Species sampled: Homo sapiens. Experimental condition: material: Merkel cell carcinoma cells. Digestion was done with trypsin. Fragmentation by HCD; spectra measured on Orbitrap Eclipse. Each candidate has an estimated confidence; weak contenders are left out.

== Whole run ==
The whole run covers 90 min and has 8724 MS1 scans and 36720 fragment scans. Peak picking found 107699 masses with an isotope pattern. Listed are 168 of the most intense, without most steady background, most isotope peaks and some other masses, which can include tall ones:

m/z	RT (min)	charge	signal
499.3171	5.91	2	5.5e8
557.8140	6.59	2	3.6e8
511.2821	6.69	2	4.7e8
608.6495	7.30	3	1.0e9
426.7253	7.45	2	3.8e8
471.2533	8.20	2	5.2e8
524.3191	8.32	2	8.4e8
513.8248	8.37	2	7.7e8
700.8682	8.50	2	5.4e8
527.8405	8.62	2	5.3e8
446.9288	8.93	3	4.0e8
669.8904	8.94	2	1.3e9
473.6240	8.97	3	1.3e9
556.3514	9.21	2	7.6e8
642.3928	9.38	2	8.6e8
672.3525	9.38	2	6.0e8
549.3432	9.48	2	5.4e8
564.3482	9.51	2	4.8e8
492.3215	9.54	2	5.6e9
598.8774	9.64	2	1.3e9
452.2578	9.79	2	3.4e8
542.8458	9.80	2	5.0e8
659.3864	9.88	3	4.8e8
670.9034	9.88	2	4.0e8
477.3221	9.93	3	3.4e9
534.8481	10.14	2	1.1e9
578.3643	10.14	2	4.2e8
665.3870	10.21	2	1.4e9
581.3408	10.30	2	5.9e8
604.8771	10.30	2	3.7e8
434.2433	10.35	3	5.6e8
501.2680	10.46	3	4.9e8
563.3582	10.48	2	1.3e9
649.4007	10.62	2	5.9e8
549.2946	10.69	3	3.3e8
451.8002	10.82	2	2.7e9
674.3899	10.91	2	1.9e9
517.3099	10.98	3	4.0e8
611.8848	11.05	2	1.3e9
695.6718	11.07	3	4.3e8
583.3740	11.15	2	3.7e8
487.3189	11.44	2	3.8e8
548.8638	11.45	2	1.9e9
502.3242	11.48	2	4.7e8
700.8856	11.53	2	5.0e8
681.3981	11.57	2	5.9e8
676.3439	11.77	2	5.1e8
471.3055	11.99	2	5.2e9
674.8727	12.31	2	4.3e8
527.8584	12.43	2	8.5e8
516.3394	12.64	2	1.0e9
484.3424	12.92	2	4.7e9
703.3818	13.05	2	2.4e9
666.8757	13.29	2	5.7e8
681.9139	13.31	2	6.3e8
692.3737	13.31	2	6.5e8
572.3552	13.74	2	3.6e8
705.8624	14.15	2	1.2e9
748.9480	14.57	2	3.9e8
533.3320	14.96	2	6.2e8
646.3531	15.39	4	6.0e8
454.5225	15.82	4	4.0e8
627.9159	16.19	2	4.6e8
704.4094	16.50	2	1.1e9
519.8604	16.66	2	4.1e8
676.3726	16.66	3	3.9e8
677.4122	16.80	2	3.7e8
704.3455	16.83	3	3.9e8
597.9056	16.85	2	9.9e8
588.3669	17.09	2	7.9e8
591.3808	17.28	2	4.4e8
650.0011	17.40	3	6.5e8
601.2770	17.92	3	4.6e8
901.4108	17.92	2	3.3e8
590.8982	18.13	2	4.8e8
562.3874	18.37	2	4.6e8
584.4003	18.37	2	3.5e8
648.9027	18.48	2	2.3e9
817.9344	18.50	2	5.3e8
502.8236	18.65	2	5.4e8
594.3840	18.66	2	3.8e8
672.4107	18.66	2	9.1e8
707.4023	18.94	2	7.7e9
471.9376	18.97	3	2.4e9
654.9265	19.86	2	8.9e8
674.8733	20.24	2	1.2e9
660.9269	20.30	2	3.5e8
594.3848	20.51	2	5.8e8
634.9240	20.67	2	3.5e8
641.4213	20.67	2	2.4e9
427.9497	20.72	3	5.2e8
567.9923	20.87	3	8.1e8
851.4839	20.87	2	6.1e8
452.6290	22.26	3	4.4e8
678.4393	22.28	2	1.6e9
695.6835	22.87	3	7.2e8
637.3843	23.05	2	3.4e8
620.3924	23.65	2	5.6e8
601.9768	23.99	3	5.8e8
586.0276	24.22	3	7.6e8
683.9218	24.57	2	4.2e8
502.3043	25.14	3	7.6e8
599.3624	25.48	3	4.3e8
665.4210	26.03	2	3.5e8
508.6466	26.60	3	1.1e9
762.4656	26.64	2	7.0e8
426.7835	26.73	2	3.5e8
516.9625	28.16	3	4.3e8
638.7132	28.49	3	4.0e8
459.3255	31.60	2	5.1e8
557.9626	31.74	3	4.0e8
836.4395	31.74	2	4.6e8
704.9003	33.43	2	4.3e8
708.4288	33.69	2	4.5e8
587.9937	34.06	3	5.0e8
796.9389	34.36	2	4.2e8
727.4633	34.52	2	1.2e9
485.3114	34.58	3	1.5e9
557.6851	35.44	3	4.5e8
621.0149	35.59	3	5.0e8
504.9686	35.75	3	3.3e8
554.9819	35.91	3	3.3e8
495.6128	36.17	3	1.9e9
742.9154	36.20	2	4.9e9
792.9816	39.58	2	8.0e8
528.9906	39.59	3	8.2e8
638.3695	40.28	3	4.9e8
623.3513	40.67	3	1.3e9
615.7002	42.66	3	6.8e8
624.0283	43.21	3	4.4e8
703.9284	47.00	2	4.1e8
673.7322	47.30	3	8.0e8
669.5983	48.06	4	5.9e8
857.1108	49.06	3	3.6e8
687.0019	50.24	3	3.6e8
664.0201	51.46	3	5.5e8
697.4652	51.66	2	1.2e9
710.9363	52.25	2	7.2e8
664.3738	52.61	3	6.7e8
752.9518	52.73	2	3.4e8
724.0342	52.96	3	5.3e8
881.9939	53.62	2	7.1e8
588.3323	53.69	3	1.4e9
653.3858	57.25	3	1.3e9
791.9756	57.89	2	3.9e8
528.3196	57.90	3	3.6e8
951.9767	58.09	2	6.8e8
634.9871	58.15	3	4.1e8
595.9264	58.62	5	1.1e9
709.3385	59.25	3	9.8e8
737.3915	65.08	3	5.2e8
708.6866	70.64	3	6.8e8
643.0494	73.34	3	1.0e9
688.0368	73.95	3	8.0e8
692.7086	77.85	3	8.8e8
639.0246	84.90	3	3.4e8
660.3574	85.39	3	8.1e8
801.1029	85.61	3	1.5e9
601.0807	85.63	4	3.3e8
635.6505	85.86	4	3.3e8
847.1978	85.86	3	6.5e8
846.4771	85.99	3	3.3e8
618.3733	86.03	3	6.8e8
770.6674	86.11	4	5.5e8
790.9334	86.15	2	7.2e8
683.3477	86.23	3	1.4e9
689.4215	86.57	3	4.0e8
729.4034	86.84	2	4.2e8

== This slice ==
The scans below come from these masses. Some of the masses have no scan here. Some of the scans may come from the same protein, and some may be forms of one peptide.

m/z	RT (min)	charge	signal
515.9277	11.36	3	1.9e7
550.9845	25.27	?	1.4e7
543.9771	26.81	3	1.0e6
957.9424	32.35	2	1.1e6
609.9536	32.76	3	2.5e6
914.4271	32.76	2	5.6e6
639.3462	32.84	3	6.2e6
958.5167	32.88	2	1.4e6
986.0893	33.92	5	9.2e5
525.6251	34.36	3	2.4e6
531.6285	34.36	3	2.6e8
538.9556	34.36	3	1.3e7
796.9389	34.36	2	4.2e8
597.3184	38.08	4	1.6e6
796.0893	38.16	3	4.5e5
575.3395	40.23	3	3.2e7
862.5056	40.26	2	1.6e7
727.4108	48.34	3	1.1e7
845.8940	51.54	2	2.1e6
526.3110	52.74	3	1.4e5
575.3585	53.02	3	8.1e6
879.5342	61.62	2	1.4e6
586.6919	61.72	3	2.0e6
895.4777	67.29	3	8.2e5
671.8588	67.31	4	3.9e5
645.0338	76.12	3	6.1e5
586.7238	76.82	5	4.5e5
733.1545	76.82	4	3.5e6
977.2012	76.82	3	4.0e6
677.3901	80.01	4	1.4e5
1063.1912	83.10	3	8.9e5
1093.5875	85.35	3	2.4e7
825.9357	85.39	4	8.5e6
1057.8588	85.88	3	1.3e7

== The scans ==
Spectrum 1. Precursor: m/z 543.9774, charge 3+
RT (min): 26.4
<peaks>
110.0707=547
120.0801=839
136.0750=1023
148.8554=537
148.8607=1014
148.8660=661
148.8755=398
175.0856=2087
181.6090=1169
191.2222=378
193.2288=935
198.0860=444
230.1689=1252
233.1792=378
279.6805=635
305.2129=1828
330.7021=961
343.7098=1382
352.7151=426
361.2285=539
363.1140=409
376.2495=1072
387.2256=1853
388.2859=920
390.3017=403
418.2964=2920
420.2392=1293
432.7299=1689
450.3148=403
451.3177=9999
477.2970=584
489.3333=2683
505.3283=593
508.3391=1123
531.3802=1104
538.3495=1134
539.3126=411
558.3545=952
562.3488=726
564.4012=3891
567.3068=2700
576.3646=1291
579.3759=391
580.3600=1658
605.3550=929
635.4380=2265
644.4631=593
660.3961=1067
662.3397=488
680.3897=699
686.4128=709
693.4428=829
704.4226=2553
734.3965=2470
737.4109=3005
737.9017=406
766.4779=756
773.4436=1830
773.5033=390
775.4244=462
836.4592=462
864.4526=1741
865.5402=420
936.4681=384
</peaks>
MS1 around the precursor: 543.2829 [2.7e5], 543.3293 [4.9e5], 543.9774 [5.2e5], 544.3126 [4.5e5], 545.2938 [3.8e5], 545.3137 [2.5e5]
Explained peaks:
ion	m/z
y1 +K[+304.2071]	451.3177
y2 +L	564.4012
y3 +A	635.4380
y4 +M	766.4779
b1 +[+304.2071]-L	418.2964
b2 +A	489.3333
b3 +S	576.3646
b4 +Q	704.4226
b5 +C[+57.0215]	864.4526
b3-H2O	558.3545
b4-H2O	686.4128
a1	390.3017
a5	836.4592
int(C[+57.0215]MA)	363.1140
intact tag	305.2129
ID: [+304.2071]-LASQC[+57.0215]MALK[+304.2071]
P(correct): 90%
Protein: Zinc finger ZZ-type and EF-hand domain-containing protein 1 (ZZEF1, O43149)

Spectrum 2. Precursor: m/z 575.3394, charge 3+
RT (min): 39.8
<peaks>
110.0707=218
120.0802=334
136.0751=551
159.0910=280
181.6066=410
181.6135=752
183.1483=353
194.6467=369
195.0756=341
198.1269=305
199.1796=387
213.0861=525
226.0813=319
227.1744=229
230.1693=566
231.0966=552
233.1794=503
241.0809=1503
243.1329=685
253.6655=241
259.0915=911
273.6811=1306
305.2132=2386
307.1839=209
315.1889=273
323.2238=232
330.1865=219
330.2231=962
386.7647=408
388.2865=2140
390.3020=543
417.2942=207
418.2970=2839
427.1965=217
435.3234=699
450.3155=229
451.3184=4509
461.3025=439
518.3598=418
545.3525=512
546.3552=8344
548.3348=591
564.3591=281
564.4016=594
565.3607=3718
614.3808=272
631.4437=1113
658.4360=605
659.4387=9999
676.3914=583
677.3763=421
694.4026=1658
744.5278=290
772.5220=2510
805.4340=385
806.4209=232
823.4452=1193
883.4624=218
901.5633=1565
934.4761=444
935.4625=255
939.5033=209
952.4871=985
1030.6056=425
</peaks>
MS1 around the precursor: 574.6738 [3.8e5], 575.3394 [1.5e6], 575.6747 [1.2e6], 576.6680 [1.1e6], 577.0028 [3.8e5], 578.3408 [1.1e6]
Explained peaks:
ion	m/z
y1 +K[+304.2071]	451.3184
y2 +N	565.3607
y3 +E	694.4026
y4 +E	823.4452
y5 +E	952.4871
b1 +[+304.2071]-L	418.2970
b2 +Q	546.3552
b3 +L	659.4387
b4 +L	772.5220
b5 +E	901.5633
b6 +E	1030.6056
y2-NH3	548.3348
y3-H2O	676.3914
y3-NH3	677.3763
y4-H2O	805.4340
y4-NH3	806.4209
y5-H2O	934.4761
y5-NH3	935.4625
a1	390.3020
a2	518.3598
a3	631.4437
a4	744.5278
int(LL-CO)	199.1796
int(LL)	227.1744
int(EE-CO)	231.0966
int(EE-H2O)	241.0809
int(LE)	243.1329
int(EE)	259.0915
intact tag	305.2132
ID: [+304.2071]-LQLLEEENK[+304.2071]
P(correct): 99%
Protein: Mitochondrial fission factor (MFF, Q9GZY8)

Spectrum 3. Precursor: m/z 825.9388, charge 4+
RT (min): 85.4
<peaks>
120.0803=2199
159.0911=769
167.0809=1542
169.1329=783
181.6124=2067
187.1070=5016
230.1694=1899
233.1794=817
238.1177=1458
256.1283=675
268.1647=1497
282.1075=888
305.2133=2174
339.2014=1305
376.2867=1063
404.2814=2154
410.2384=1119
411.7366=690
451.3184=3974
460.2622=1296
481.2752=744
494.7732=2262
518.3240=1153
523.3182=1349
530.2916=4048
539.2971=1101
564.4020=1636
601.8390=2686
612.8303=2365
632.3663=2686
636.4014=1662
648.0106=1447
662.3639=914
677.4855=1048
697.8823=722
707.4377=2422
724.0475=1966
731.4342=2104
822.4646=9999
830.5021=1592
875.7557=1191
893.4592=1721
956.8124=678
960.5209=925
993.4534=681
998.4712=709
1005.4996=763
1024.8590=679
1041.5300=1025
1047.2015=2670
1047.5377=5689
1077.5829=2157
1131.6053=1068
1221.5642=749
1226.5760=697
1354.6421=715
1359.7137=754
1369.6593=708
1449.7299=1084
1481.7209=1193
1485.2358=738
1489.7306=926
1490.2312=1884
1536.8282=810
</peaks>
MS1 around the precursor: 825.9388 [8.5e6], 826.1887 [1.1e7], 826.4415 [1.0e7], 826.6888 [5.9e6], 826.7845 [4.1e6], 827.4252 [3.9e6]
Explained peaks:
ion	m/z
y1 +K[+304.2071]	451.3184
y2 +L	564.4020
y3 +L	677.4855
y7²⁺	601.8390
y12²⁺	893.4592
y13³⁺ +R	648.0106
y15³⁺ +LD	724.0475
b1 +[+304.2071]-V	404.2814
b2 +N	518.3240
b3 +N	632.3663
b4 +V	731.4342
b5 +V	830.5021
b7 +WD	1131.6053
b9 +LD	1359.7137
b15-NH3²⁺	1041.5300
a1	376.2867
imm(W)	159.0911
intact tag	305.2133
ID: [+304.2071]-VNNVVWDLDRPLEEDC[+57.0215]TLELLK[+304.2071] with a sodium ion in place of a proton (+21.982 Da) (unlocalised)
P(correct): 90%
Protein: Threonine--tRNA ligase 1, cytoplasmic (TARS1, P26639)

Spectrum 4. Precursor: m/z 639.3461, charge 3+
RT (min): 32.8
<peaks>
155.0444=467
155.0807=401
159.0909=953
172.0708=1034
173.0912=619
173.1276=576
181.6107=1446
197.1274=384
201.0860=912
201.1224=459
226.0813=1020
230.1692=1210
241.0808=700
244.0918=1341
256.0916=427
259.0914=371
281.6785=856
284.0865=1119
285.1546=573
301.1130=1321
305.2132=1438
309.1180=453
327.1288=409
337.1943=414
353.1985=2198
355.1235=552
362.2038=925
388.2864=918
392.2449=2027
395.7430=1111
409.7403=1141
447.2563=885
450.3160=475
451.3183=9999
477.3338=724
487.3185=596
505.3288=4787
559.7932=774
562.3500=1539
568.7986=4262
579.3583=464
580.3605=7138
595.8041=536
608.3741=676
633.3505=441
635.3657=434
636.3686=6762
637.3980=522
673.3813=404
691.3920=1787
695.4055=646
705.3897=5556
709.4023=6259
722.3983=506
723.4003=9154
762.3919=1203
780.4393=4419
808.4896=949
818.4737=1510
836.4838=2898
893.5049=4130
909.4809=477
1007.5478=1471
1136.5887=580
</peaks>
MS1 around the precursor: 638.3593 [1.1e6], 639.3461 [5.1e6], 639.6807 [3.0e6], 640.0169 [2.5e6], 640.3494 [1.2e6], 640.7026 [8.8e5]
Explained peaks:
ion	m/z
y1 +K[+304.2071]	451.3183
y2 +E	580.3605
y3 +E	709.4023
y4 +A	780.4393
y5 +E	909.4809
b1 +[+304.2071]-S	392.2449
b2 +L	505.3288
b3 +M	636.3686
b4 +S	723.4003
b5 +L	836.4838
b6 +G	893.5049
b7 +N	1007.5478
b8 +E	1136.5887
y2-H2O	562.3500
y2-H2O²⁺	281.6785
y3-H2O	691.3920
b2-H2O	487.3185
b4-H2O	705.3897
b5-H2O	818.4737
a2	477.3338
a3	608.3741
a4	695.4055
a5	808.4896
int(GN)	172.0708
int(EA-CO)	173.0912
int(SL-CO)	173.1276
int(EA)	201.0860
int(SL)	201.1224
int(NE-H2O)	226.0813
int(EE-H2O)	241.0808
int(NE)	244.0918
int(EE)	259.0914
int(LGN)	285.1546
int(GNE)	301.1130
intact tag	305.2132
ID: [+304.2071]-SLMSLGNEAEEK[+304.2071]
P(correct): 99%
Protein: Zinc finger ZZ-type and EF-hand domain-containing protein 1 (ZZEF1, O43149)

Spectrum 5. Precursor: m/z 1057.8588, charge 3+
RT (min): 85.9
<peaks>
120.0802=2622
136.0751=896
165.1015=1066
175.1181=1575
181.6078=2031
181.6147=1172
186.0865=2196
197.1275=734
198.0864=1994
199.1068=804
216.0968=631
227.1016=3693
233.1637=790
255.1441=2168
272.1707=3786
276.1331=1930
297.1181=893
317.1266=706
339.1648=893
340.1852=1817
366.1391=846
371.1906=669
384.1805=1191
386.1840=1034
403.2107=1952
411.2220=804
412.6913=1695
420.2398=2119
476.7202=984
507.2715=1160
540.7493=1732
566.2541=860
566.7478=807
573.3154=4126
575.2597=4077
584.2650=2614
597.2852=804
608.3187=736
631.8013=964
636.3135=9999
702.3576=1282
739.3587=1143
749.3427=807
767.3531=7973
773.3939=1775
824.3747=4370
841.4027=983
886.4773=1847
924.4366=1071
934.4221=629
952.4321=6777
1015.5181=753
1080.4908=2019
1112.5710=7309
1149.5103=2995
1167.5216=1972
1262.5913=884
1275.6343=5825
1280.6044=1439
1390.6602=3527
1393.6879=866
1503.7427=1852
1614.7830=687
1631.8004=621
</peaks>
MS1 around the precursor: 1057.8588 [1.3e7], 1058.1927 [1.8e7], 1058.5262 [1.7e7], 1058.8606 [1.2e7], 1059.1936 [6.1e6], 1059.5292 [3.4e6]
Explained peaks:
ion	m/z
y1 +R	175.1181
y2 +P	272.1707
y3 +M	403.2107
y5 +GI	573.3154
y6 +E	702.3576
y7 +A	773.3939
y8 +I	886.4773
y9 +E	1015.5181
y10 +P	1112.5710
y11 +Y	1275.6343
y12 +D	1390.6602
y13 +I	1503.7427
y14 +Q	1631.8004
b1 +[+304.2071]-D	420.2398
b2 +S	507.2715
b3 +E	636.3135
b4 +M	767.3531
b5 +G	824.3747
b6 +Q	952.4321
b7 +Q	1080.4908
b8 +S	1167.5216
b9 +L	1280.6044
b10 +L	1393.6879
y2-NH3	255.1441
y3-NH3	386.1840
y14-NH3	1614.7830
b4-H2O	749.3427
b6-H2O	934.4221
b8-H2O	1149.5103
b9-H2O	1262.5913
a3	608.3187
a4	739.3587
a6	924.4366
int(GQ)	186.0865
int(QS-H2O)	198.0864
int(PE-CO)	199.1068
int(QS)	216.0968
int(PE)	227.1016
int(FQ)	276.1331
int(MGQ)	317.1266
int(PEI)	340.1852
int(IAEG)	371.1906
int(PEIA)	411.2220
int(PEIAEG)	597.2852
imm(F)	120.0802
imm(Y)	136.0751
ID: [+304.2071]-DSEMGQQSLLFQIDYPEIAEGIMPR
P(correct): 99%
Protein: Splicing factor 3A subunit 2 (SF3A2, Q15428)

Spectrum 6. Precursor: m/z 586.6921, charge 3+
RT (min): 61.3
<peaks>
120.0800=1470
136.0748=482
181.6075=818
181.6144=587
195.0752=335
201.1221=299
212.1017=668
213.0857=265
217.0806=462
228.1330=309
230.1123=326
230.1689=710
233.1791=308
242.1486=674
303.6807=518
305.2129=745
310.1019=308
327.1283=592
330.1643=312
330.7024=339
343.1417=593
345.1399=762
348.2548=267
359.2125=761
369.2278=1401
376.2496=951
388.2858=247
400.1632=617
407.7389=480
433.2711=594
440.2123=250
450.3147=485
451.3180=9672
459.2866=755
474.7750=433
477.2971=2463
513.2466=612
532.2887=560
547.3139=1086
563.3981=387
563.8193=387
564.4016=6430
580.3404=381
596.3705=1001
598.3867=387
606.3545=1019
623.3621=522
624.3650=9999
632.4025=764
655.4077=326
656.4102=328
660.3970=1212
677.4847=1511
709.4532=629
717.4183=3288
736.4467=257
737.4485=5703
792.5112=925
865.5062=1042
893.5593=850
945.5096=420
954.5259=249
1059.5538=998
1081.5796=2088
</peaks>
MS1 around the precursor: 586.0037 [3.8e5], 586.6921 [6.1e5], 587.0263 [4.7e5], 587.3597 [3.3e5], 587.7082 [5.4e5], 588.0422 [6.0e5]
Explained peaks:
ion	m/z
y1 +K[+304.2071]	451.3180
y2 +L	564.4016
y3 +L	677.4847
y4 +D	792.5112
y5 +T	893.5593
b1 +[+304.2071]-A	376.2496
b2 +T	477.2971
b3 +F	624.3650
b4 +L	737.4485
b5 +Q	865.5062
b7 +TD	1081.5796
b2-H2O	459.2866
b3-H2O	606.3545
a1	348.2548
a3	596.3705
a4	709.4532
int(QT-H2O)	212.1017
int(TD)	217.0806
int(QT)	230.1123
int(LQ)	242.1486
int(QTD-H2O)	327.1283
int(TDL)	330.1643
int(QTD)	345.1399
imm(F)	120.0800
intact tag	305.2129
ID: [+304.2071]-ATFLQTDLLK[+304.2071]
P(correct): 99%
Protein: Zinc finger ZZ-type and EF-hand domain-containing protein 1 (ZZEF1, O43149)

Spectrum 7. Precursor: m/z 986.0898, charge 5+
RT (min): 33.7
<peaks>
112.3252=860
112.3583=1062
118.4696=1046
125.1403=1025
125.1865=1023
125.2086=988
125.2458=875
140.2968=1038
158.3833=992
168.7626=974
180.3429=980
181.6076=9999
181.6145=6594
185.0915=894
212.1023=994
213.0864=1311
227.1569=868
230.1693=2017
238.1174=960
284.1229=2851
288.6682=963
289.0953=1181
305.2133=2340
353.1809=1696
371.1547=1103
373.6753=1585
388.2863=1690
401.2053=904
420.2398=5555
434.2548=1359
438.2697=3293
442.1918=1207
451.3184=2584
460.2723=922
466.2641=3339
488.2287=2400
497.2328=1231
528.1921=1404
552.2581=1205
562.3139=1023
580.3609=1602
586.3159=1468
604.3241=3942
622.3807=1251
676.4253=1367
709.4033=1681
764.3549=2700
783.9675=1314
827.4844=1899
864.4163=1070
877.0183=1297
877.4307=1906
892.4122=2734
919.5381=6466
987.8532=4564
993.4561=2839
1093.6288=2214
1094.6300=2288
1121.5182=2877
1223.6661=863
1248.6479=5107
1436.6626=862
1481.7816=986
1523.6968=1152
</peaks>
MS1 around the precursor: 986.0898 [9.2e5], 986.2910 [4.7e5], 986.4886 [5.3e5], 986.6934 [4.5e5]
Explained peaks:
ion	m/z
y1 +K[+304.2071]	451.3184
y2 +E	580.3609
y3 +E	709.4033
y5 +PI	919.5381
y5²⁺	460.2723
y6²⁺ +K[+304.2071]	676.4253
y8²⁺ +SQ	783.9675
y9²⁺ +S	827.4844
y10²⁺ +V	877.0183
y17²⁺	1248.6479
y22³⁺	987.8532
b1 +[+304.2071]-D	420.2398
b3 +PS	604.3241
b4 +C[+57.0215]	764.3549
b5 +Q	892.4122
b6 +T	993.4561
b7 +Q	1121.5182
b10 +ISD	1436.6626
b11 +S	1523.6968
b3-H2O	586.3159
a5	864.4163
int(PS)	185.0915
int(PD)	213.0864
int(PAD)	284.1229
int(C[+57.0215]Q)	289.0953
int(ASPP)	353.1809
int(DSPA)	371.1547
int(PADAS)	442.1918
int(PPTGL)	466.2641
int(PDAED)	528.1921
intact tag	305.2133
ID: [+304.2071]-DPSC[+57.0215]QTQISDSPADASPPTGLPDAEDSEVSSQK[+304.2071]PIEEK[+304.2071] at M+1
P(correct): 90%
Protein: Zinc finger ZZ-type and EF-hand domain-containing protein 1 (ZZEF1, O43149)

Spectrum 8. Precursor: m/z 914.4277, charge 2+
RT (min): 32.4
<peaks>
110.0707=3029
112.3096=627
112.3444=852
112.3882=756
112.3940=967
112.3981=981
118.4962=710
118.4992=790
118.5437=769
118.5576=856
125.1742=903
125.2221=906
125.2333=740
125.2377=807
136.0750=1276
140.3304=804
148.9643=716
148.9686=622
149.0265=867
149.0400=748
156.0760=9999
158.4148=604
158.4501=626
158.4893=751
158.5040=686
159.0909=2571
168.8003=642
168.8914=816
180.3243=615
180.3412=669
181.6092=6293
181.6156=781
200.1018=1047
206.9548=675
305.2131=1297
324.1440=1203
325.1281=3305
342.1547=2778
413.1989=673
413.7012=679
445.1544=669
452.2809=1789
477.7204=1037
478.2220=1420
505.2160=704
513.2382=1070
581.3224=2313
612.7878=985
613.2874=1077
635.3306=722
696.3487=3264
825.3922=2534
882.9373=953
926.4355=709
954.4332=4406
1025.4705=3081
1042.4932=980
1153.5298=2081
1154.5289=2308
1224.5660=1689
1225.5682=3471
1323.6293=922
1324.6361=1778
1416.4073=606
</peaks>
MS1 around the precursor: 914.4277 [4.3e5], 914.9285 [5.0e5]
Explained peaks:
ion	m/z
y1 +H	156.0760
y2 +W	342.1547
y3 +Y	505.2160
b1 +[+304.2071]-F	452.2809
b2 +E	581.3224
b3 +D	696.3487
b4 +E	825.3922
b5 +E	954.4332
b6 +A	1025.4705
b7 +Q	1153.5298
b8 +A	1224.5660
b9 +V	1323.6293
y2-H2O	324.1440
a5	926.4355
int(AQ)	200.1018
int(DEEA)	445.1544
imm(H)	110.0707
imm(Y)	136.0750
imm(W)	159.0909
intact tag	305.2131
b7+i	1154.5289
ID: [+304.2071]-FEDEEAQAVYWH
P(correct): 99%
Protein: Threonine--tRNA ligase 1, cytoplasmic (TARS1, P26639)

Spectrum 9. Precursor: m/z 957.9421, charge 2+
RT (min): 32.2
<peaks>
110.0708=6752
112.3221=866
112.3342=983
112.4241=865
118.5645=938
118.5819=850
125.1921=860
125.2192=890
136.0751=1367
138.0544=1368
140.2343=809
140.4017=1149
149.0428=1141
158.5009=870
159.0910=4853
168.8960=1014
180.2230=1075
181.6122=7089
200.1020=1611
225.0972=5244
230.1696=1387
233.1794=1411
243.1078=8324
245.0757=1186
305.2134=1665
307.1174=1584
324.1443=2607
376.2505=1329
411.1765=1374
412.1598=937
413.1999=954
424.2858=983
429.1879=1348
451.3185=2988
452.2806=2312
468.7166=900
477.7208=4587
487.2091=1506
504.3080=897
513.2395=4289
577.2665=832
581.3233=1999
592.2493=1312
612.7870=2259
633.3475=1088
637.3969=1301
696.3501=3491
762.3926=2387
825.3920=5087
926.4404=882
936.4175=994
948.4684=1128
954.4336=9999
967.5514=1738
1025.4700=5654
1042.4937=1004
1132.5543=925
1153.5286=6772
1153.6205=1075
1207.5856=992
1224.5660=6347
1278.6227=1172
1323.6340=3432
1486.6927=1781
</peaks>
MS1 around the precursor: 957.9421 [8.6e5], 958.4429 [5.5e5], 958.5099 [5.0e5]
Relative to scan 8, this peptide measures about 87.03 Da heavier. The peaks in common include that scan's b2, b3, b4, b5, b6, b7, b8 and b9. Moved by the same mass: that scan's y1 to 243.1078 (y2 here), y2 to 429.1879 (y3 here), y3 to 592.2493 (y4 here).
Explained peaks:
ion	m/z
y2 +HS	243.1078
y3 +W	429.1879
y4 +Y	592.2493
b1 +[+304.2071]-F	452.2806
b2 +E	581.3233
b3 +D	696.3501
b4 +E	825.3920
b5 +E	954.4336
b6 +A	1025.4700
b7 +Q	1153.5286
b8 +A	1224.5660
b9 +V	1323.6340
b10 +Y	1486.6927
y2-H2O	225.0972
y3-H2O	411.1765
b5-H2O	936.4175
a1	424.2858
a5	926.4404
int(AQ)	200.1020
int(ED)	245.0757
int(WH)	324.1443
int(YWH)	487.2091
imm(H)	110.0708
imm(Y)	136.0751
imm(W)	159.0910
intact tag	305.2134
ID: [+304.2071]-FEDEEAQAVYWHS
P(correct): 99%
Protein: Threonine--tRNA ligase 1, cytoplasmic (TARS1, P26639)

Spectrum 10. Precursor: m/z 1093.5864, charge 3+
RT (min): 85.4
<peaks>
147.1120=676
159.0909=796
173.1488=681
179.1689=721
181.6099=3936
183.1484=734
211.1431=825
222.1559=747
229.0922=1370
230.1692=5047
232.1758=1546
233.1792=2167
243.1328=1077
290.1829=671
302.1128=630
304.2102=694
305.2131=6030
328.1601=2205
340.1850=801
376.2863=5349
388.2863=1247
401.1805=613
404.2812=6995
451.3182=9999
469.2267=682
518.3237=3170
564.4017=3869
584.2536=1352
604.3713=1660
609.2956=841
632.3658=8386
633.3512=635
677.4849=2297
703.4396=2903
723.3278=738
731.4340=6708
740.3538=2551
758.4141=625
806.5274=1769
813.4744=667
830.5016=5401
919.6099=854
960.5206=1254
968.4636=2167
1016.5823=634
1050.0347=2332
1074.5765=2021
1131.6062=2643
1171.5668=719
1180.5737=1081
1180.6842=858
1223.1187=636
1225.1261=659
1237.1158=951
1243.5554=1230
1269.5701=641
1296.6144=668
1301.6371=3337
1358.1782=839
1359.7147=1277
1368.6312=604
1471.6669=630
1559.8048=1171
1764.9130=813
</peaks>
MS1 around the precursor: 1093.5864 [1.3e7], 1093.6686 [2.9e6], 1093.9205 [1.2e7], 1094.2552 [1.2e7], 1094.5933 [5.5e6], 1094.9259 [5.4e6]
Relative to scan 3, the neutral mass is about 21.99 Da lighter. The peaks in common include that scan's b3, b4, b5, b7, b9, y1, y2 and y3.
Explained peaks:
ion	m/z
y1 +K[+304.2071]	451.3182
y2 +L	564.4017
y3 +L	677.4849
y4 +E	806.5274
y5 +L	919.6099
y7 +C[+57.0215]T	1180.6842
y13²⁺	960.5206
y15²⁺ +LD	1074.5765
y17²⁺ +WD	1225.1261
b1 +[+304.2071]-V	404.2812
b2 +N	518.3237
b3 +N	632.3658
b4 +V	731.4340
b5 +V	830.5016
b6 +W	1016.5823
b7 +D	1131.6062
b9 +LD	1359.7147
b10²⁺ +R	758.4141
b15²⁺	1050.0347
b17²⁺ +C[+57.0215]T	1180.5737
b18²⁺ +L	1237.1158
b19²⁺ +E	1301.6371
b20²⁺ +L	1358.1782
b5-NH3	813.4744
b17-H2O²⁺	1171.5668
a1	376.2863
a3	604.3713
a4	703.4396
int(PL-CO)	183.1484
int(PL)	211.1431
int(NN)	229.0922
int(LE)	243.1328
int(WD)	302.1128
int(NNV)	328.1601
int(PLE)	340.1850
int(VWD)	401.1805
int(PLEE)	469.2267
int(PLEED)	584.2536
imm(W)	159.0909
intact tag	305.2131
ID: [+304.2071]-VNNVVWDLDRPLEEDC[+57.0215]TLELLK[+304.2071]
P(correct): 99%
Protein: Threonine--tRNA ligase 1, cytoplasmic (TARS1, P26639)

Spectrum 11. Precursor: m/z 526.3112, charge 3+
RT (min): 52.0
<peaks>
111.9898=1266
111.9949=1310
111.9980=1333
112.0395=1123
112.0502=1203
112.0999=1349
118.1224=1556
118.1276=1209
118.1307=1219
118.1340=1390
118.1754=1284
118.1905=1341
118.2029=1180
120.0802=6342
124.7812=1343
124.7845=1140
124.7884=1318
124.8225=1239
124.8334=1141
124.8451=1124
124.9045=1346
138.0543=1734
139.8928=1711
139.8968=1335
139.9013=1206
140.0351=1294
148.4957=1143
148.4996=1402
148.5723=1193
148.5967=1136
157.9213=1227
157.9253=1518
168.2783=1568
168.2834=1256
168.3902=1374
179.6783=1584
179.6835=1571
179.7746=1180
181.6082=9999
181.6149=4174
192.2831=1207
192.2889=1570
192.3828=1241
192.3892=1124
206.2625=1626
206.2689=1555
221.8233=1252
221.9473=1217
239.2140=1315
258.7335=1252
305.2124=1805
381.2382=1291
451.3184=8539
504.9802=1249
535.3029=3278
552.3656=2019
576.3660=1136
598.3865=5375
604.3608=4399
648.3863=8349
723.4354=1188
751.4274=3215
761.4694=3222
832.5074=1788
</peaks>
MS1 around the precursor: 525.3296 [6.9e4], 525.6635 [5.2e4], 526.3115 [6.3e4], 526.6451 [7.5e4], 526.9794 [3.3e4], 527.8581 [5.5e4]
Explained peaks:
ion	m/z
y1 +K[+304.2071]	451.3184
y2 +F	598.3865
b2 +[+304.2071]-ET	535.3029
b3 +L	648.3863
b4 +L	761.4694
b5 +A	832.5074
parent-CH4SO³⁺	504.9802
imm(F)	120.0802
intact tag	305.2124
ID: [+304.2071]-ETLLAM[+15.9949]FK[+304.2071]
P(correct): 98%
Protein: Threonine--tRNA ligase 1, cytoplasmic (TARS1, P26639)

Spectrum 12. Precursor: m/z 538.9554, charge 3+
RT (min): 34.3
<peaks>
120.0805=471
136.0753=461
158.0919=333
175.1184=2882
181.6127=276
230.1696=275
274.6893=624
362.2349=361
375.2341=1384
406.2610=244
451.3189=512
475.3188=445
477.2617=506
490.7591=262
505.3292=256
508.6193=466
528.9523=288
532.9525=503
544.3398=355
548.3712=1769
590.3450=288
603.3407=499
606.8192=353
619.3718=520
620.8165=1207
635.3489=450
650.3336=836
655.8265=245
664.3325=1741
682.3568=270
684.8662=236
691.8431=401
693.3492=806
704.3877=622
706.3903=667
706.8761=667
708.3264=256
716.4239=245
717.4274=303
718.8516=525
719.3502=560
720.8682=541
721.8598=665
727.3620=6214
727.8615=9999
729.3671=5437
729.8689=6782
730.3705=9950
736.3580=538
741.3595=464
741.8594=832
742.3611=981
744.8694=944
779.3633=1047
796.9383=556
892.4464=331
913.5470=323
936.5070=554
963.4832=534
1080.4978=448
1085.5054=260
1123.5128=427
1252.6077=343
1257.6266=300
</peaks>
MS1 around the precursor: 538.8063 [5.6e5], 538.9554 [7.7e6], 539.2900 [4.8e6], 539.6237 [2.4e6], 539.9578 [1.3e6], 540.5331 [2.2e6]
Explained peaks:
ion	m/z
y1 +R	175.1184
y3 +SL	375.2341
y9²⁺	490.7591
b1 +[+304.2071]-G	362.2349
b2 +L	475.3188
b3 +C[+57.0215]	635.3489
b4 +A	706.3903
y1-NH3	158.0919
y6-NH3	708.3264
y7-NH3	779.3633
y8-NH3	892.4464
y9-NH3	963.4832
y10-NH3	1123.5128
parent-H2O³⁺	532.9525
ID: [+304.2071]-GLC[+57.0215]AIAQAESLR + a sodium ion in place of a proton (+21.982 Da) (site open)
P(correct): 40%
Protein: Small ribosomal subunit protein uS3 (RPS3, P23396), if the peptide is right

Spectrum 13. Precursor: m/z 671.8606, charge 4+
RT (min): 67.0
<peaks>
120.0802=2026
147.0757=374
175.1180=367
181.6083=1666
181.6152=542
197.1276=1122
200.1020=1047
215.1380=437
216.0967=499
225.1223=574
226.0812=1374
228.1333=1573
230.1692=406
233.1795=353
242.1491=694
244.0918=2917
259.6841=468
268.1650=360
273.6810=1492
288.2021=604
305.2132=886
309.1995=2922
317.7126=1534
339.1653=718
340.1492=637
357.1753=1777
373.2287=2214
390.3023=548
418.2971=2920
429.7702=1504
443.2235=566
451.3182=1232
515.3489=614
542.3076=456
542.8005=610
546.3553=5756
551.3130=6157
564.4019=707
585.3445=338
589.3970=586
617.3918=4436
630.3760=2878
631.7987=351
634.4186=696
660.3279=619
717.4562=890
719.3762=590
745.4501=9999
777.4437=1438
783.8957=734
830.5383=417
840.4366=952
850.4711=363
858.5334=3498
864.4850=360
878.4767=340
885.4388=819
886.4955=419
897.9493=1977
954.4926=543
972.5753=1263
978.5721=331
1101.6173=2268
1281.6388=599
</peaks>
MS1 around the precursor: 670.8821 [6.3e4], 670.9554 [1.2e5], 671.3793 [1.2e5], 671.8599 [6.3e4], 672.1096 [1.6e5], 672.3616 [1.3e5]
Explained peaks:
ion	m/z
y1 +R	175.1180
y2 +I	288.2021
y5 +NEE	660.3279
y7 +PQ	885.4388
y7²⁺	443.2235
y11	1281.6388
y12²⁺ +R	719.3762
y13²⁺ +E	783.8957
y14²⁺ +L	840.4366
y15²⁺ +D	897.9493
y16²⁺ +L	954.4926
b2 +[+304.2071]-PL	515.3489
b3 +D	630.3760
b4 +F	777.4437
imm(F)	120.0802
intact tag	305.2132
ID: [+304.2071]-PLDFLDLERPPTTPQNEEIR
P(correct): 99%
Protein: Mitochondrial fission factor (MFF, Q9GZY8)

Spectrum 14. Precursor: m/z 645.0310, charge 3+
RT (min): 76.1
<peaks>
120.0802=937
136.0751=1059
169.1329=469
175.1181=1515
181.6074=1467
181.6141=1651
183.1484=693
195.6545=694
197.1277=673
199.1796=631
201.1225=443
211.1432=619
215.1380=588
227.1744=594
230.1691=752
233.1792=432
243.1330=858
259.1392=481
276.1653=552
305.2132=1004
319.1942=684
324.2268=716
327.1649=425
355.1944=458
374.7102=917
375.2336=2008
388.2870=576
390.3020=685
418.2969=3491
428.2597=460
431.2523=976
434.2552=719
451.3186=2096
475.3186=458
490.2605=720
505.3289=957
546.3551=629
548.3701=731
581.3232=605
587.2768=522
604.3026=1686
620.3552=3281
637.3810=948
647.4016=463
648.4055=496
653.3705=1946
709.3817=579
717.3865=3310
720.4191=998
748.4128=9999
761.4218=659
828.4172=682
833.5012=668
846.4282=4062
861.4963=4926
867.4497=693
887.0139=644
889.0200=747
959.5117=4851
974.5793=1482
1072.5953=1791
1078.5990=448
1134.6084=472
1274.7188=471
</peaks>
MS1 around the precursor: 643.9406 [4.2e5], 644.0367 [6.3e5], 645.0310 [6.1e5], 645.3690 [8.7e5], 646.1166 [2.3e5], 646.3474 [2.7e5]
Explained peaks:
ion	m/z
y1 +R	175.1181
y2 +T	276.1653
y3 +V	375.2336
y4 +D	490.2605
y5 +N	604.3026
y6 +I	717.3865
y7 +E	846.4282
y8 +L	959.5117
y9 +L	1072.5953
b1 +[+304.2071]-I	418.2969
b2 +S	505.3289
b3 +D	620.3552
b4 +Q	748.4128
b5 +L	861.4963
b6 +L	974.5793
y2-NH3	259.1392
y5-NH3	587.2768
y7-H2O	828.4172
a1	390.3020
a4	720.4191
a5	833.5012
int(LL-CO)	199.1796
int(VT)	201.1225
int(LE-CO)	215.1380
int(LL)	227.1744
int(LE)	243.1330
intact tag	305.2132
ID: [+304.2071]-ISDQLLLEINDVTR
P(correct): 99%
Protein: Stomatin-like protein 1 (STOML1, Q9UBI4)

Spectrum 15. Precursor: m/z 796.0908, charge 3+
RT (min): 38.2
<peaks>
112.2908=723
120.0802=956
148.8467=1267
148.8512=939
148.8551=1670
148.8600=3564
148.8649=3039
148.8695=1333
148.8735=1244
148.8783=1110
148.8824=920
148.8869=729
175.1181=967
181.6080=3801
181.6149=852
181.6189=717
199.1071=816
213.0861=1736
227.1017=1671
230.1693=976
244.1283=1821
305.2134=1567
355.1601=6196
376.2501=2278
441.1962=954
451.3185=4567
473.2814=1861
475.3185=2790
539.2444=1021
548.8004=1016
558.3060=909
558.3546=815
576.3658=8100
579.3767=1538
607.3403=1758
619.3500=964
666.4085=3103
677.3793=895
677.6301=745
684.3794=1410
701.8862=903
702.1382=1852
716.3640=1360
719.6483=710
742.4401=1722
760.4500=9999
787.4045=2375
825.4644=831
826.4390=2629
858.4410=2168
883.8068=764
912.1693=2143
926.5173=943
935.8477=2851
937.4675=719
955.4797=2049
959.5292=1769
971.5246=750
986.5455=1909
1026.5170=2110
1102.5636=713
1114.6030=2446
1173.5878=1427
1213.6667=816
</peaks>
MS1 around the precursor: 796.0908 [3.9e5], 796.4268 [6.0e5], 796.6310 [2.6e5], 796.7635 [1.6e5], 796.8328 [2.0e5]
Explained peaks:
ion	m/z
y1 +K[+304.2071]	451.3185
y2 +Q	579.3767
y3 +S	666.4085
y4 +C[+57.0215]	826.4390
y5 +E	955.4797
y6 +A	1026.5170
y7 +F	1173.5878
b1 +[+304.2071]-A	376.2501
b2 +V	475.3185
b3 +T	576.3658
b5 +PS	760.4500
b7 +PE	986.5455
b8 +Q	1114.6030
b9 +V	1213.6667
y5-H2O	937.4675
b3-H2O	558.3546
b5-H2O	742.4401
int(TP)	199.1071
int(PE)	227.1017
int(PEQ)	355.1601
int(PSPEQ)	539.2444
imm(F)	120.0802
intact tag	305.2134
ID: [+304.2071]-AVTPSPEQVFAEC[+57.0215]SQK[+304.2071]
P(correct): 99%
Protein: Zinc finger ZZ-type and EF-hand domain-containing protein 1 (ZZEF1, O43149)

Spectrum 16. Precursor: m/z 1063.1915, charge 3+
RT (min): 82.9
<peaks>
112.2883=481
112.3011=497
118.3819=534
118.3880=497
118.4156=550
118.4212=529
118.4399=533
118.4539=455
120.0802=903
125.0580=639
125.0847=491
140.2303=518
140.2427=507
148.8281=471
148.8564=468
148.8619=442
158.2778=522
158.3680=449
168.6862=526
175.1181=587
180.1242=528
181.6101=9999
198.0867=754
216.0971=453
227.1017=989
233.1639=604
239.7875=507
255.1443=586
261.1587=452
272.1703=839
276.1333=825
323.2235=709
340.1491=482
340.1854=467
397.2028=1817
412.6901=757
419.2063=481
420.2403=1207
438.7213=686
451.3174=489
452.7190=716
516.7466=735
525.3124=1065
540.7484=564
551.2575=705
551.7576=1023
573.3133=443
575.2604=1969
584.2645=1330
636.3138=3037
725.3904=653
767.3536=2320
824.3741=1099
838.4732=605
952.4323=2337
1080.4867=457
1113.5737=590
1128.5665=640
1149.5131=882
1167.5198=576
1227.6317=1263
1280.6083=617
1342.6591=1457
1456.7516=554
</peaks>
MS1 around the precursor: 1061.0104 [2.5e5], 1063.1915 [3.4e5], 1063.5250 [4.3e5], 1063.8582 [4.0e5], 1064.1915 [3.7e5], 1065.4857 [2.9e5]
Compared with scan 5, the neutral mass is about 16.00 Da heavier. The peaks in common include scan 5's b4, b5, b6, b7, b8, b9, y1 and y2. Moved by the same mass: scan 5's y3 to 419.2063, y10 to 1128.5665.
Explained peaks:
ion	m/z
y1 +R	175.1181
y2 +P	272.1703
y3 +M[+15.9949]	419.2063
y10	1128.5665
b1 +[+304.2071]-D	420.2403
b3 +SE	636.3138
b4 +M	767.3536
b5 +G	824.3741
b6 +Q	952.4323
b7 +Q	1080.4867
b8 +S	1167.5198
b9 +L	1280.6083
y2-NH3	255.1443
y5-CH4SO	525.3124
y7-CH4SO	725.3904
y8-CH4SO	838.4732
y11-CH4SO	1227.6317
y12-CH4SO	1342.6591
b8-H2O	1149.5131
int(PEI)	340.1854
imm(F)	120.0802
ID: [+304.2071]-DSEMGQQSLLFQIDYPEIAEGIM[+15.9949]PR
P(correct): 99%
Protein: Splicing factor 3A subunit 2 (SF3A2, Q15428)

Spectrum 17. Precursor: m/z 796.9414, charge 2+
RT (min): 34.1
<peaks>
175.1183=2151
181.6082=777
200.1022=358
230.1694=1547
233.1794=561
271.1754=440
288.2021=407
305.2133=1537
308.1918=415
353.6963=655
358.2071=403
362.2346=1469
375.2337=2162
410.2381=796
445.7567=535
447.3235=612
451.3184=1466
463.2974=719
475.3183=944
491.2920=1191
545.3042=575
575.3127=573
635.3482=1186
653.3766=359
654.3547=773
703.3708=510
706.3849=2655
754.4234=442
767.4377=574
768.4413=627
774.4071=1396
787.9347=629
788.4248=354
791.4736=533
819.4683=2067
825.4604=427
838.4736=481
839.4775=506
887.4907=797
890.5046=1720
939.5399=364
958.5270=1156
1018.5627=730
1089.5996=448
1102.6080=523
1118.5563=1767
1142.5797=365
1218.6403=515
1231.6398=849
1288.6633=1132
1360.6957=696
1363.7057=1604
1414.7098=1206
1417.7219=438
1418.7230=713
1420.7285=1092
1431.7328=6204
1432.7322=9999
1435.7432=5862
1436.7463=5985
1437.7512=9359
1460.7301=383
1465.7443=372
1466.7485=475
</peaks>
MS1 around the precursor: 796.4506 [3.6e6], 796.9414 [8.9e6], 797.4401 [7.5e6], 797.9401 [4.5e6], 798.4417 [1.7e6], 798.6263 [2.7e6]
Explained peaks:
ion	m/z
y1 +R	175.1183
y2 +L	288.2021
y3 +S	375.2337
y5 +AE	575.3127
y6 +Q	703.3708
y7 +A	774.4071
y8 +I	887.4907
y9 +A	958.5270
y10 +C[+57.0215]	1118.5563
y11 +L	1231.6398
b1 +[+304.2071]-G	362.2346
b2 +L	475.3183
b3 +C[+57.0215]	635.3482
b4 +A	706.3849
b5 +I	819.4683
b6 +A	890.5046
b7 +Q	1018.5627
b8 +A	1089.5996
b9 +E	1218.6403
y2-NH3	271.1754
y3-NH3	358.2071
a2	447.3235
a5	791.4736
parent-H2O²⁺	787.9347
parent-NH3²⁺	788.4248
intact tag	305.2133
ID: [+304.2071]-GLC[+57.0215]AIAQAESLR
P(correct): 99%
Protein: Small ribosomal subunit protein uS3 (RPS3, P23396)
Likely interfering peptide: [+304.2071]-WYLATSDK[+304.2071], 2+, precursor 796.45. Ions: y1 451.3184, y3 653.3766, b2 654.3547, y4 754.4234, b3 767.4377, y5 825.4604, b4 838.4736

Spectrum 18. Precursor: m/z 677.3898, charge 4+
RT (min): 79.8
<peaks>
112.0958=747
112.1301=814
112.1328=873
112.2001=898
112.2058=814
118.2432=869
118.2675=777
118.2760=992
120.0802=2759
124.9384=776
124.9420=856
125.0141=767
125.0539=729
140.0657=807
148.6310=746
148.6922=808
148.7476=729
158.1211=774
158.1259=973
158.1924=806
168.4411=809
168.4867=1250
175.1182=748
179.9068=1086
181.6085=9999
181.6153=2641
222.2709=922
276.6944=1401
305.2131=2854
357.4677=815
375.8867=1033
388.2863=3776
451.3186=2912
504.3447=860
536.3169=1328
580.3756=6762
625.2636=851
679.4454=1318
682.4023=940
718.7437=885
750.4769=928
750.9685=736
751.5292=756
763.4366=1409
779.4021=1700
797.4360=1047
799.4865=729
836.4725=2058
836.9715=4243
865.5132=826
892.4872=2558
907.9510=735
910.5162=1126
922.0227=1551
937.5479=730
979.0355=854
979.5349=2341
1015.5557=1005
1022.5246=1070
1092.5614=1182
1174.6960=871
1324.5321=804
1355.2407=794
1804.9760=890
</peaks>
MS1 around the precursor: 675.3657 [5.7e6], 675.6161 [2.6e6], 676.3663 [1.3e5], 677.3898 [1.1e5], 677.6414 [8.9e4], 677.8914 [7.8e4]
Explained peaks:
ion	m/z
y1 +R	175.1182
y4 +FLT	536.3169
y6 +NE	779.4021
y7 +L	892.4872
y9 +AE	1092.5614
y11²⁺ +FK[+304.2071]	836.4725
y14²⁺ +DGI	979.0355
b2 +K[+304.2071]F	580.3756
b3 +V	679.4454
b4 +A	750.4769
b5 +D	865.5132
b9-NH3²⁺	799.4865
imm(F)	120.0802
intact tag	305.2131
ID: K[+304.2071]FVADGIFK[+304.2071]AELNEFLTR
P(correct): 98%
Protein: Small ribosomal subunit protein uS3 (RPS3, P23396)

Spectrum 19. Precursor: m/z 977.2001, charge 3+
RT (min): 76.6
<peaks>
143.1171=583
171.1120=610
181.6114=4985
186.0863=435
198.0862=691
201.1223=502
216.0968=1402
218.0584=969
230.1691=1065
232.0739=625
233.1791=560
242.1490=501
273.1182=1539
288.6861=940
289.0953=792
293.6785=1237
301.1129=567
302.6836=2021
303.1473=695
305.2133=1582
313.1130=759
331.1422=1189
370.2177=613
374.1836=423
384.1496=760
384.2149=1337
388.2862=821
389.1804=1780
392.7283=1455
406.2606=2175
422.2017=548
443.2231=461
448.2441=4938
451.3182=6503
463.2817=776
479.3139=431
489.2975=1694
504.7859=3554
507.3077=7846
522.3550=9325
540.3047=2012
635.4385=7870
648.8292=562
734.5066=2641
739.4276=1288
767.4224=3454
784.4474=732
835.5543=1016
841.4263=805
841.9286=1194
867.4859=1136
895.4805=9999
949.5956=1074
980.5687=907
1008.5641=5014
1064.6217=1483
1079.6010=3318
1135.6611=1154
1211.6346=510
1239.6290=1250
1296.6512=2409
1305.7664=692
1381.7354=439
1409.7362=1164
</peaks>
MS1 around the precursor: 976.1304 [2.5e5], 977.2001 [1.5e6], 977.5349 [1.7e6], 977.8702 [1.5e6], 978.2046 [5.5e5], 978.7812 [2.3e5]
Explained peaks:
ion	m/z
y1 +K[+304.2071]	451.3182
y2 +A	522.3550
y3 +I	635.4385
y4 +V	734.5066
y5 +T	835.5543
y6 +N	949.5956
y7 +D	1064.6217
y8 +A	1135.6611
y10 +GL	1305.7664
b1 +[+304.2071]-T	406.2606
b2 +T	507.3077
b4 +PY	767.4224
b5 +Q	895.4805
b6 +I	1008.5641
b7 +A	1079.6010
b8 +C[+57.0215]	1239.6290
b9 +G	1296.6512
b10 +I	1409.7362
b2-H2O	489.2975
a2	479.3139
a4	739.4276
a5	867.4859
a6	980.5687
a8	1211.6346
a10	1381.7354
int(GI-CO)	143.1171
int(GI)	171.1120
int(QG)	186.0863
int(SQ-H2O)	198.0862
int(IS)	201.1223
int(SQ)	216.0968
int(C[+57.0215]G)	218.0584
int(AC[+57.0215])	232.0739
int(QI)	242.1490
int(SQG)	273.1182
int(AC[+57.0215]G)	289.0953
int(ADN)	301.1129
int(C[+57.0215]GI)	331.1422
int(PYQ)	389.1804
intact tag	305.2133
ID: [+304.2071]-TTPYQIAC[+57.0215]GISQGLADNTVIAK[+304.2071]
P(correct): 99%
Protein: Threonine--tRNA ligase 1, cytoplasmic (TARS1, P26639)

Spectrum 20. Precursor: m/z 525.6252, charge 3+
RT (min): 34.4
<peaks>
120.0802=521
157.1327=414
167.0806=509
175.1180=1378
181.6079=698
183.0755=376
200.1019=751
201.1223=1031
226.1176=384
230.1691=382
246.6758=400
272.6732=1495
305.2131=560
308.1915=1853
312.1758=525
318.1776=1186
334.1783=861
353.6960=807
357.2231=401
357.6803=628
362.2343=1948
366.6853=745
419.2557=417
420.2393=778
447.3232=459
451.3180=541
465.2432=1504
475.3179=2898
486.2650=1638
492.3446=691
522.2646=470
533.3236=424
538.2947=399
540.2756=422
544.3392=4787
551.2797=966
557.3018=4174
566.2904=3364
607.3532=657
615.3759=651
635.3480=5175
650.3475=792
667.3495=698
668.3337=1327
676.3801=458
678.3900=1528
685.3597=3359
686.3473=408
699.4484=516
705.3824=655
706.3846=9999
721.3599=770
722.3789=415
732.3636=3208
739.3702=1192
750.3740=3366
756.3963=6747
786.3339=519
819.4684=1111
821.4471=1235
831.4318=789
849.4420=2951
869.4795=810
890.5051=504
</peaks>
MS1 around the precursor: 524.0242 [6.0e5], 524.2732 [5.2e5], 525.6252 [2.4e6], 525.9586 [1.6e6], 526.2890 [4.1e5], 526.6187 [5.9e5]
Relative to scan 17, this peptide measures about 18.01 Da lighter. Shared peaks include that scan's b1, b2, b3, b4, b5, b6 and y1. Shifted by that mass: that scan's y3 to 357.2231, y5 to 557.3018, y6 to 685.3597, y7 to 756.3963, y8 to 869.4795.
Explained peaks:
ion	m/z
y1 +R	175.1180
y3 +S[-18.0106]L	357.2231
y4 +E	486.2650
y5 +A	557.3018
y6 +Q	685.3597
y7 +A	756.3963
y8 +I	869.4795
b1 +[+304.2071]-G	362.2343
b2 +L	475.3179
b3 +C[+57.0215]	635.3480
b4 +A	706.3846
b5 +I	819.4684
b6 +A	890.5051
y5-NH3	540.2756
y6-H2O	667.3495
y6-NH3	668.3337
y6-H2O²⁺	334.1783
y7-NH3	739.3702
a2	447.3232
a3	607.3532
a4	678.3900
int(AQ)	200.1019
intact tag	305.2131
ID: [+304.2071]-GLC[+57.0215]AIAQAES[-18.0106]LR
P(correct): 80%
Other candidates: [+304.2071]-GLC[+57.0215]AIAQAE[-18.0106]SLR (5%)
Same sequence; the site is what is uncertain.
Protein: Small ribosomal subunit protein uS3 (RPS3, P23396)

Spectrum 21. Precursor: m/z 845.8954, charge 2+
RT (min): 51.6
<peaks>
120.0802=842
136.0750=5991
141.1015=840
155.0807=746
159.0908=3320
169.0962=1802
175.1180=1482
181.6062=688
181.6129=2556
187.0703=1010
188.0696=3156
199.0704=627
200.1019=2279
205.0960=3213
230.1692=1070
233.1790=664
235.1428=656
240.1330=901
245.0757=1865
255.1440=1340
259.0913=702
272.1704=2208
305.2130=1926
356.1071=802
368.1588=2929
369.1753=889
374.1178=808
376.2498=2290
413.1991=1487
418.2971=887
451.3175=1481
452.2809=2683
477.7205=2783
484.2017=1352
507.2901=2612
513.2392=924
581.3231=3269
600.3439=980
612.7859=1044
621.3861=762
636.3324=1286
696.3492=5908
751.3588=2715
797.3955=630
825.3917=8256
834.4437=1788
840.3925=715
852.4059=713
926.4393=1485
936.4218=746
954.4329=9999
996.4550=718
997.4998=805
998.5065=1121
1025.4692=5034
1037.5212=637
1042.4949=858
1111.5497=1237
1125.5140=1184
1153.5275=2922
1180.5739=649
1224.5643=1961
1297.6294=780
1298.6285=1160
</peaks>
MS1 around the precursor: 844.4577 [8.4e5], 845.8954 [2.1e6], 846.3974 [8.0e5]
Relative to scan 8, the neutral mass is about 137.06 Da lighter. The peaks in common include that scan's b1, b2, b3, b4, b5, b6, b7 and b8. Shifted by that mass: that scan's y2 to 205.0960 (y1 here), y3 to 368.1588 (y2 here).
Explained peaks:
ion	m/z
y1 +W	205.0960
y2 +Y	368.1588
b1 +[+304.2071]-F	452.2809
b2 +E	581.3231
b3 +D	696.3492
b4 +E	825.3917
b5 +E	954.4329
b6 +A	1025.4692
b7 +Q	1153.5275
b8 +A	1224.5643
b5-H2O	936.4218
a4	797.3955
a5	926.4393
int(AQ)	200.1019
int(ED)	245.0757
int(EE)	259.0913
int(EDE-H2O)	356.1071
int(EDE)	374.1178
imm(F)	120.0802
imm(Y)	136.0750
imm(W)	159.0908
intact tag	305.2130
ID: [+304.2071]-FEDEEAQAVYW
P(correct): 99%
Protein: Threonine--tRNA ligase 1, cytoplasmic (TARS1, P26639)

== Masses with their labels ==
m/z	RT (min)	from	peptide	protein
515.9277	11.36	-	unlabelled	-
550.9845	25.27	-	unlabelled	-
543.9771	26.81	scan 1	[+304.2071]-LASQC[+57.0215]MALK[+304.2071]	ZZEF1
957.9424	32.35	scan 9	[+304.2071]-FEDEEAQAVYWHS	TARS1
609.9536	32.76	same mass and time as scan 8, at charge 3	[+304.2071]-FEDEEAQAVYWH	TARS1
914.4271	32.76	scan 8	[+304.2071]-FEDEEAQAVYWH	TARS1
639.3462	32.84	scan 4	[+304.2071]-SLMSLGNEAEEK[+304.2071]	ZZEF1
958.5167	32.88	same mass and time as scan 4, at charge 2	[+304.2071]-SLMSLGNEAEEK[+304.2071]	ZZEF1
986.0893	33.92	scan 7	[+304.2071]-DPSC[+57.0215]QTQISDSPADASPPTGLPDAEDSEVSSQK[+304.2071]PIEEK[+304.2071] at M+1	ZZEF1
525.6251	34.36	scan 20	[+304.2071]-GLC[+57.0215]AIAQAES[-18.0106]LR (site uncertain)	RPS3
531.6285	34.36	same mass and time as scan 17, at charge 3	[+304.2071]-GLC[+57.0215]AIAQAESLR	RPS3
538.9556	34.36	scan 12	[+304.2071]-GLC[+57.0215]AIAQAESLR with a sodium ion in place of a proton (+21.982 Da) (unlocalised) (only a guess)	RPS3, if the peptide is right
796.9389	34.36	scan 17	[+304.2071]-GLC[+57.0215]AIAQAESLR	RPS3
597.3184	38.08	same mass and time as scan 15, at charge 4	[+304.2071]-AVTPSPEQVFAEC[+57.0215]SQK[+304.2071]	ZZEF1
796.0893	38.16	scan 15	[+304.2071]-AVTPSPEQVFAEC[+57.0215]SQK[+304.2071]	ZZEF1
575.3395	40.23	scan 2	[+304.2071]-LQLLEEENK[+304.2071]	MFF
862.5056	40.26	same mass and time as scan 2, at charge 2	[+304.2071]-LQLLEEENK[+304.2071]	MFF
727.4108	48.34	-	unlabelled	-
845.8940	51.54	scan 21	[+304.2071]-FEDEEAQAVYW	TARS1
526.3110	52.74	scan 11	[+304.2071]-ETLLAM[+15.9949]FK[+304.2071]	TARS1
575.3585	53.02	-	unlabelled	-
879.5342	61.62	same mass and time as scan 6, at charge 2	[+304.2071]-ATFLQTDLLK[+304.2071]	ZZEF1
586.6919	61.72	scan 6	[+304.2071]-ATFLQTDLLK[+304.2071]	ZZEF1
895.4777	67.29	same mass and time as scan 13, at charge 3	[+304.2071]-PLDFLDLERPPTTPQNEEIR	MFF
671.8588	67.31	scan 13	[+304.2071]-PLDFLDLERPPTTPQNEEIR	MFF
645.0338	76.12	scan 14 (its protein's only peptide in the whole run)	[+304.2071]-ISDQLLLEINDVTR	STOML1 (rests on one peptide)
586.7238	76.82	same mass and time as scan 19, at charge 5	[+304.2071]-TTPYQIAC[+57.0215]GISQGLADNTVIAK[+304.2071]	TARS1
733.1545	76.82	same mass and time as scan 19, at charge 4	[+304.2071]-TTPYQIAC[+57.0215]GISQGLADNTVIAK[+304.2071]	TARS1
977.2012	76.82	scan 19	[+304.2071]-TTPYQIAC[+57.0215]GISQGLADNTVIAK[+304.2071]	TARS1
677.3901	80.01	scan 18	K[+304.2071]FVADGIFK[+304.2071]AELNEFLTR	RPS3
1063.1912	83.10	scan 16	[+304.2071]-DSEMGQQSLLFQIDYPEIAEGIM[+15.9949]PR	SF3A2
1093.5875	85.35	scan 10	[+304.2071]-VNNVVWDLDRPLEEDC[+57.0215]TLELLK[+304.2071]	TARS1
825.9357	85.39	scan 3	[+304.2071]-VNNVVWDLDRPLEEDC[+57.0215]TLELLK[+304.2071], carrying a sodium ion in place of a proton (+21.982 Da) at an undetermined site	TARS1
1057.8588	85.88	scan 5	[+304.2071]-DSEMGQQSLLFQIDYPEIAEGIMPR	SF3A2

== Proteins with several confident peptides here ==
- Scans 1, 4, 6, 7 and 15: 5 peptides of Zinc finger ZZ-type and EF-hand domain-containing protein 1 (ZZEF1, O43149). These scans cover residues 1217-1225, 1392-1403, 2034-2087 and 2373-2382 of its 2961 residues.
- Scans 2 and 13: 2 peptides of Mitochondrial fission factor (MFF, Q9GZY8). These scans cover residues 126-145 and 307-315 of its 342 residues.
- Scans 3, 8, 9, 10, 11, 19 and 21: 6 peptides of Threonine--tRNA ligase 1, cytoplasmic (TARS1, P26639). These scans cover residues 100-156 and 224-231 of its 723 residues.
- Scans 17, 18 and 20: 2 peptides of Small ribosomal subunit protein uS3 (RPS3, P23396). These scans cover residues 10-27 and 95-106 of its 243 residues. Scan 12 may belong here too.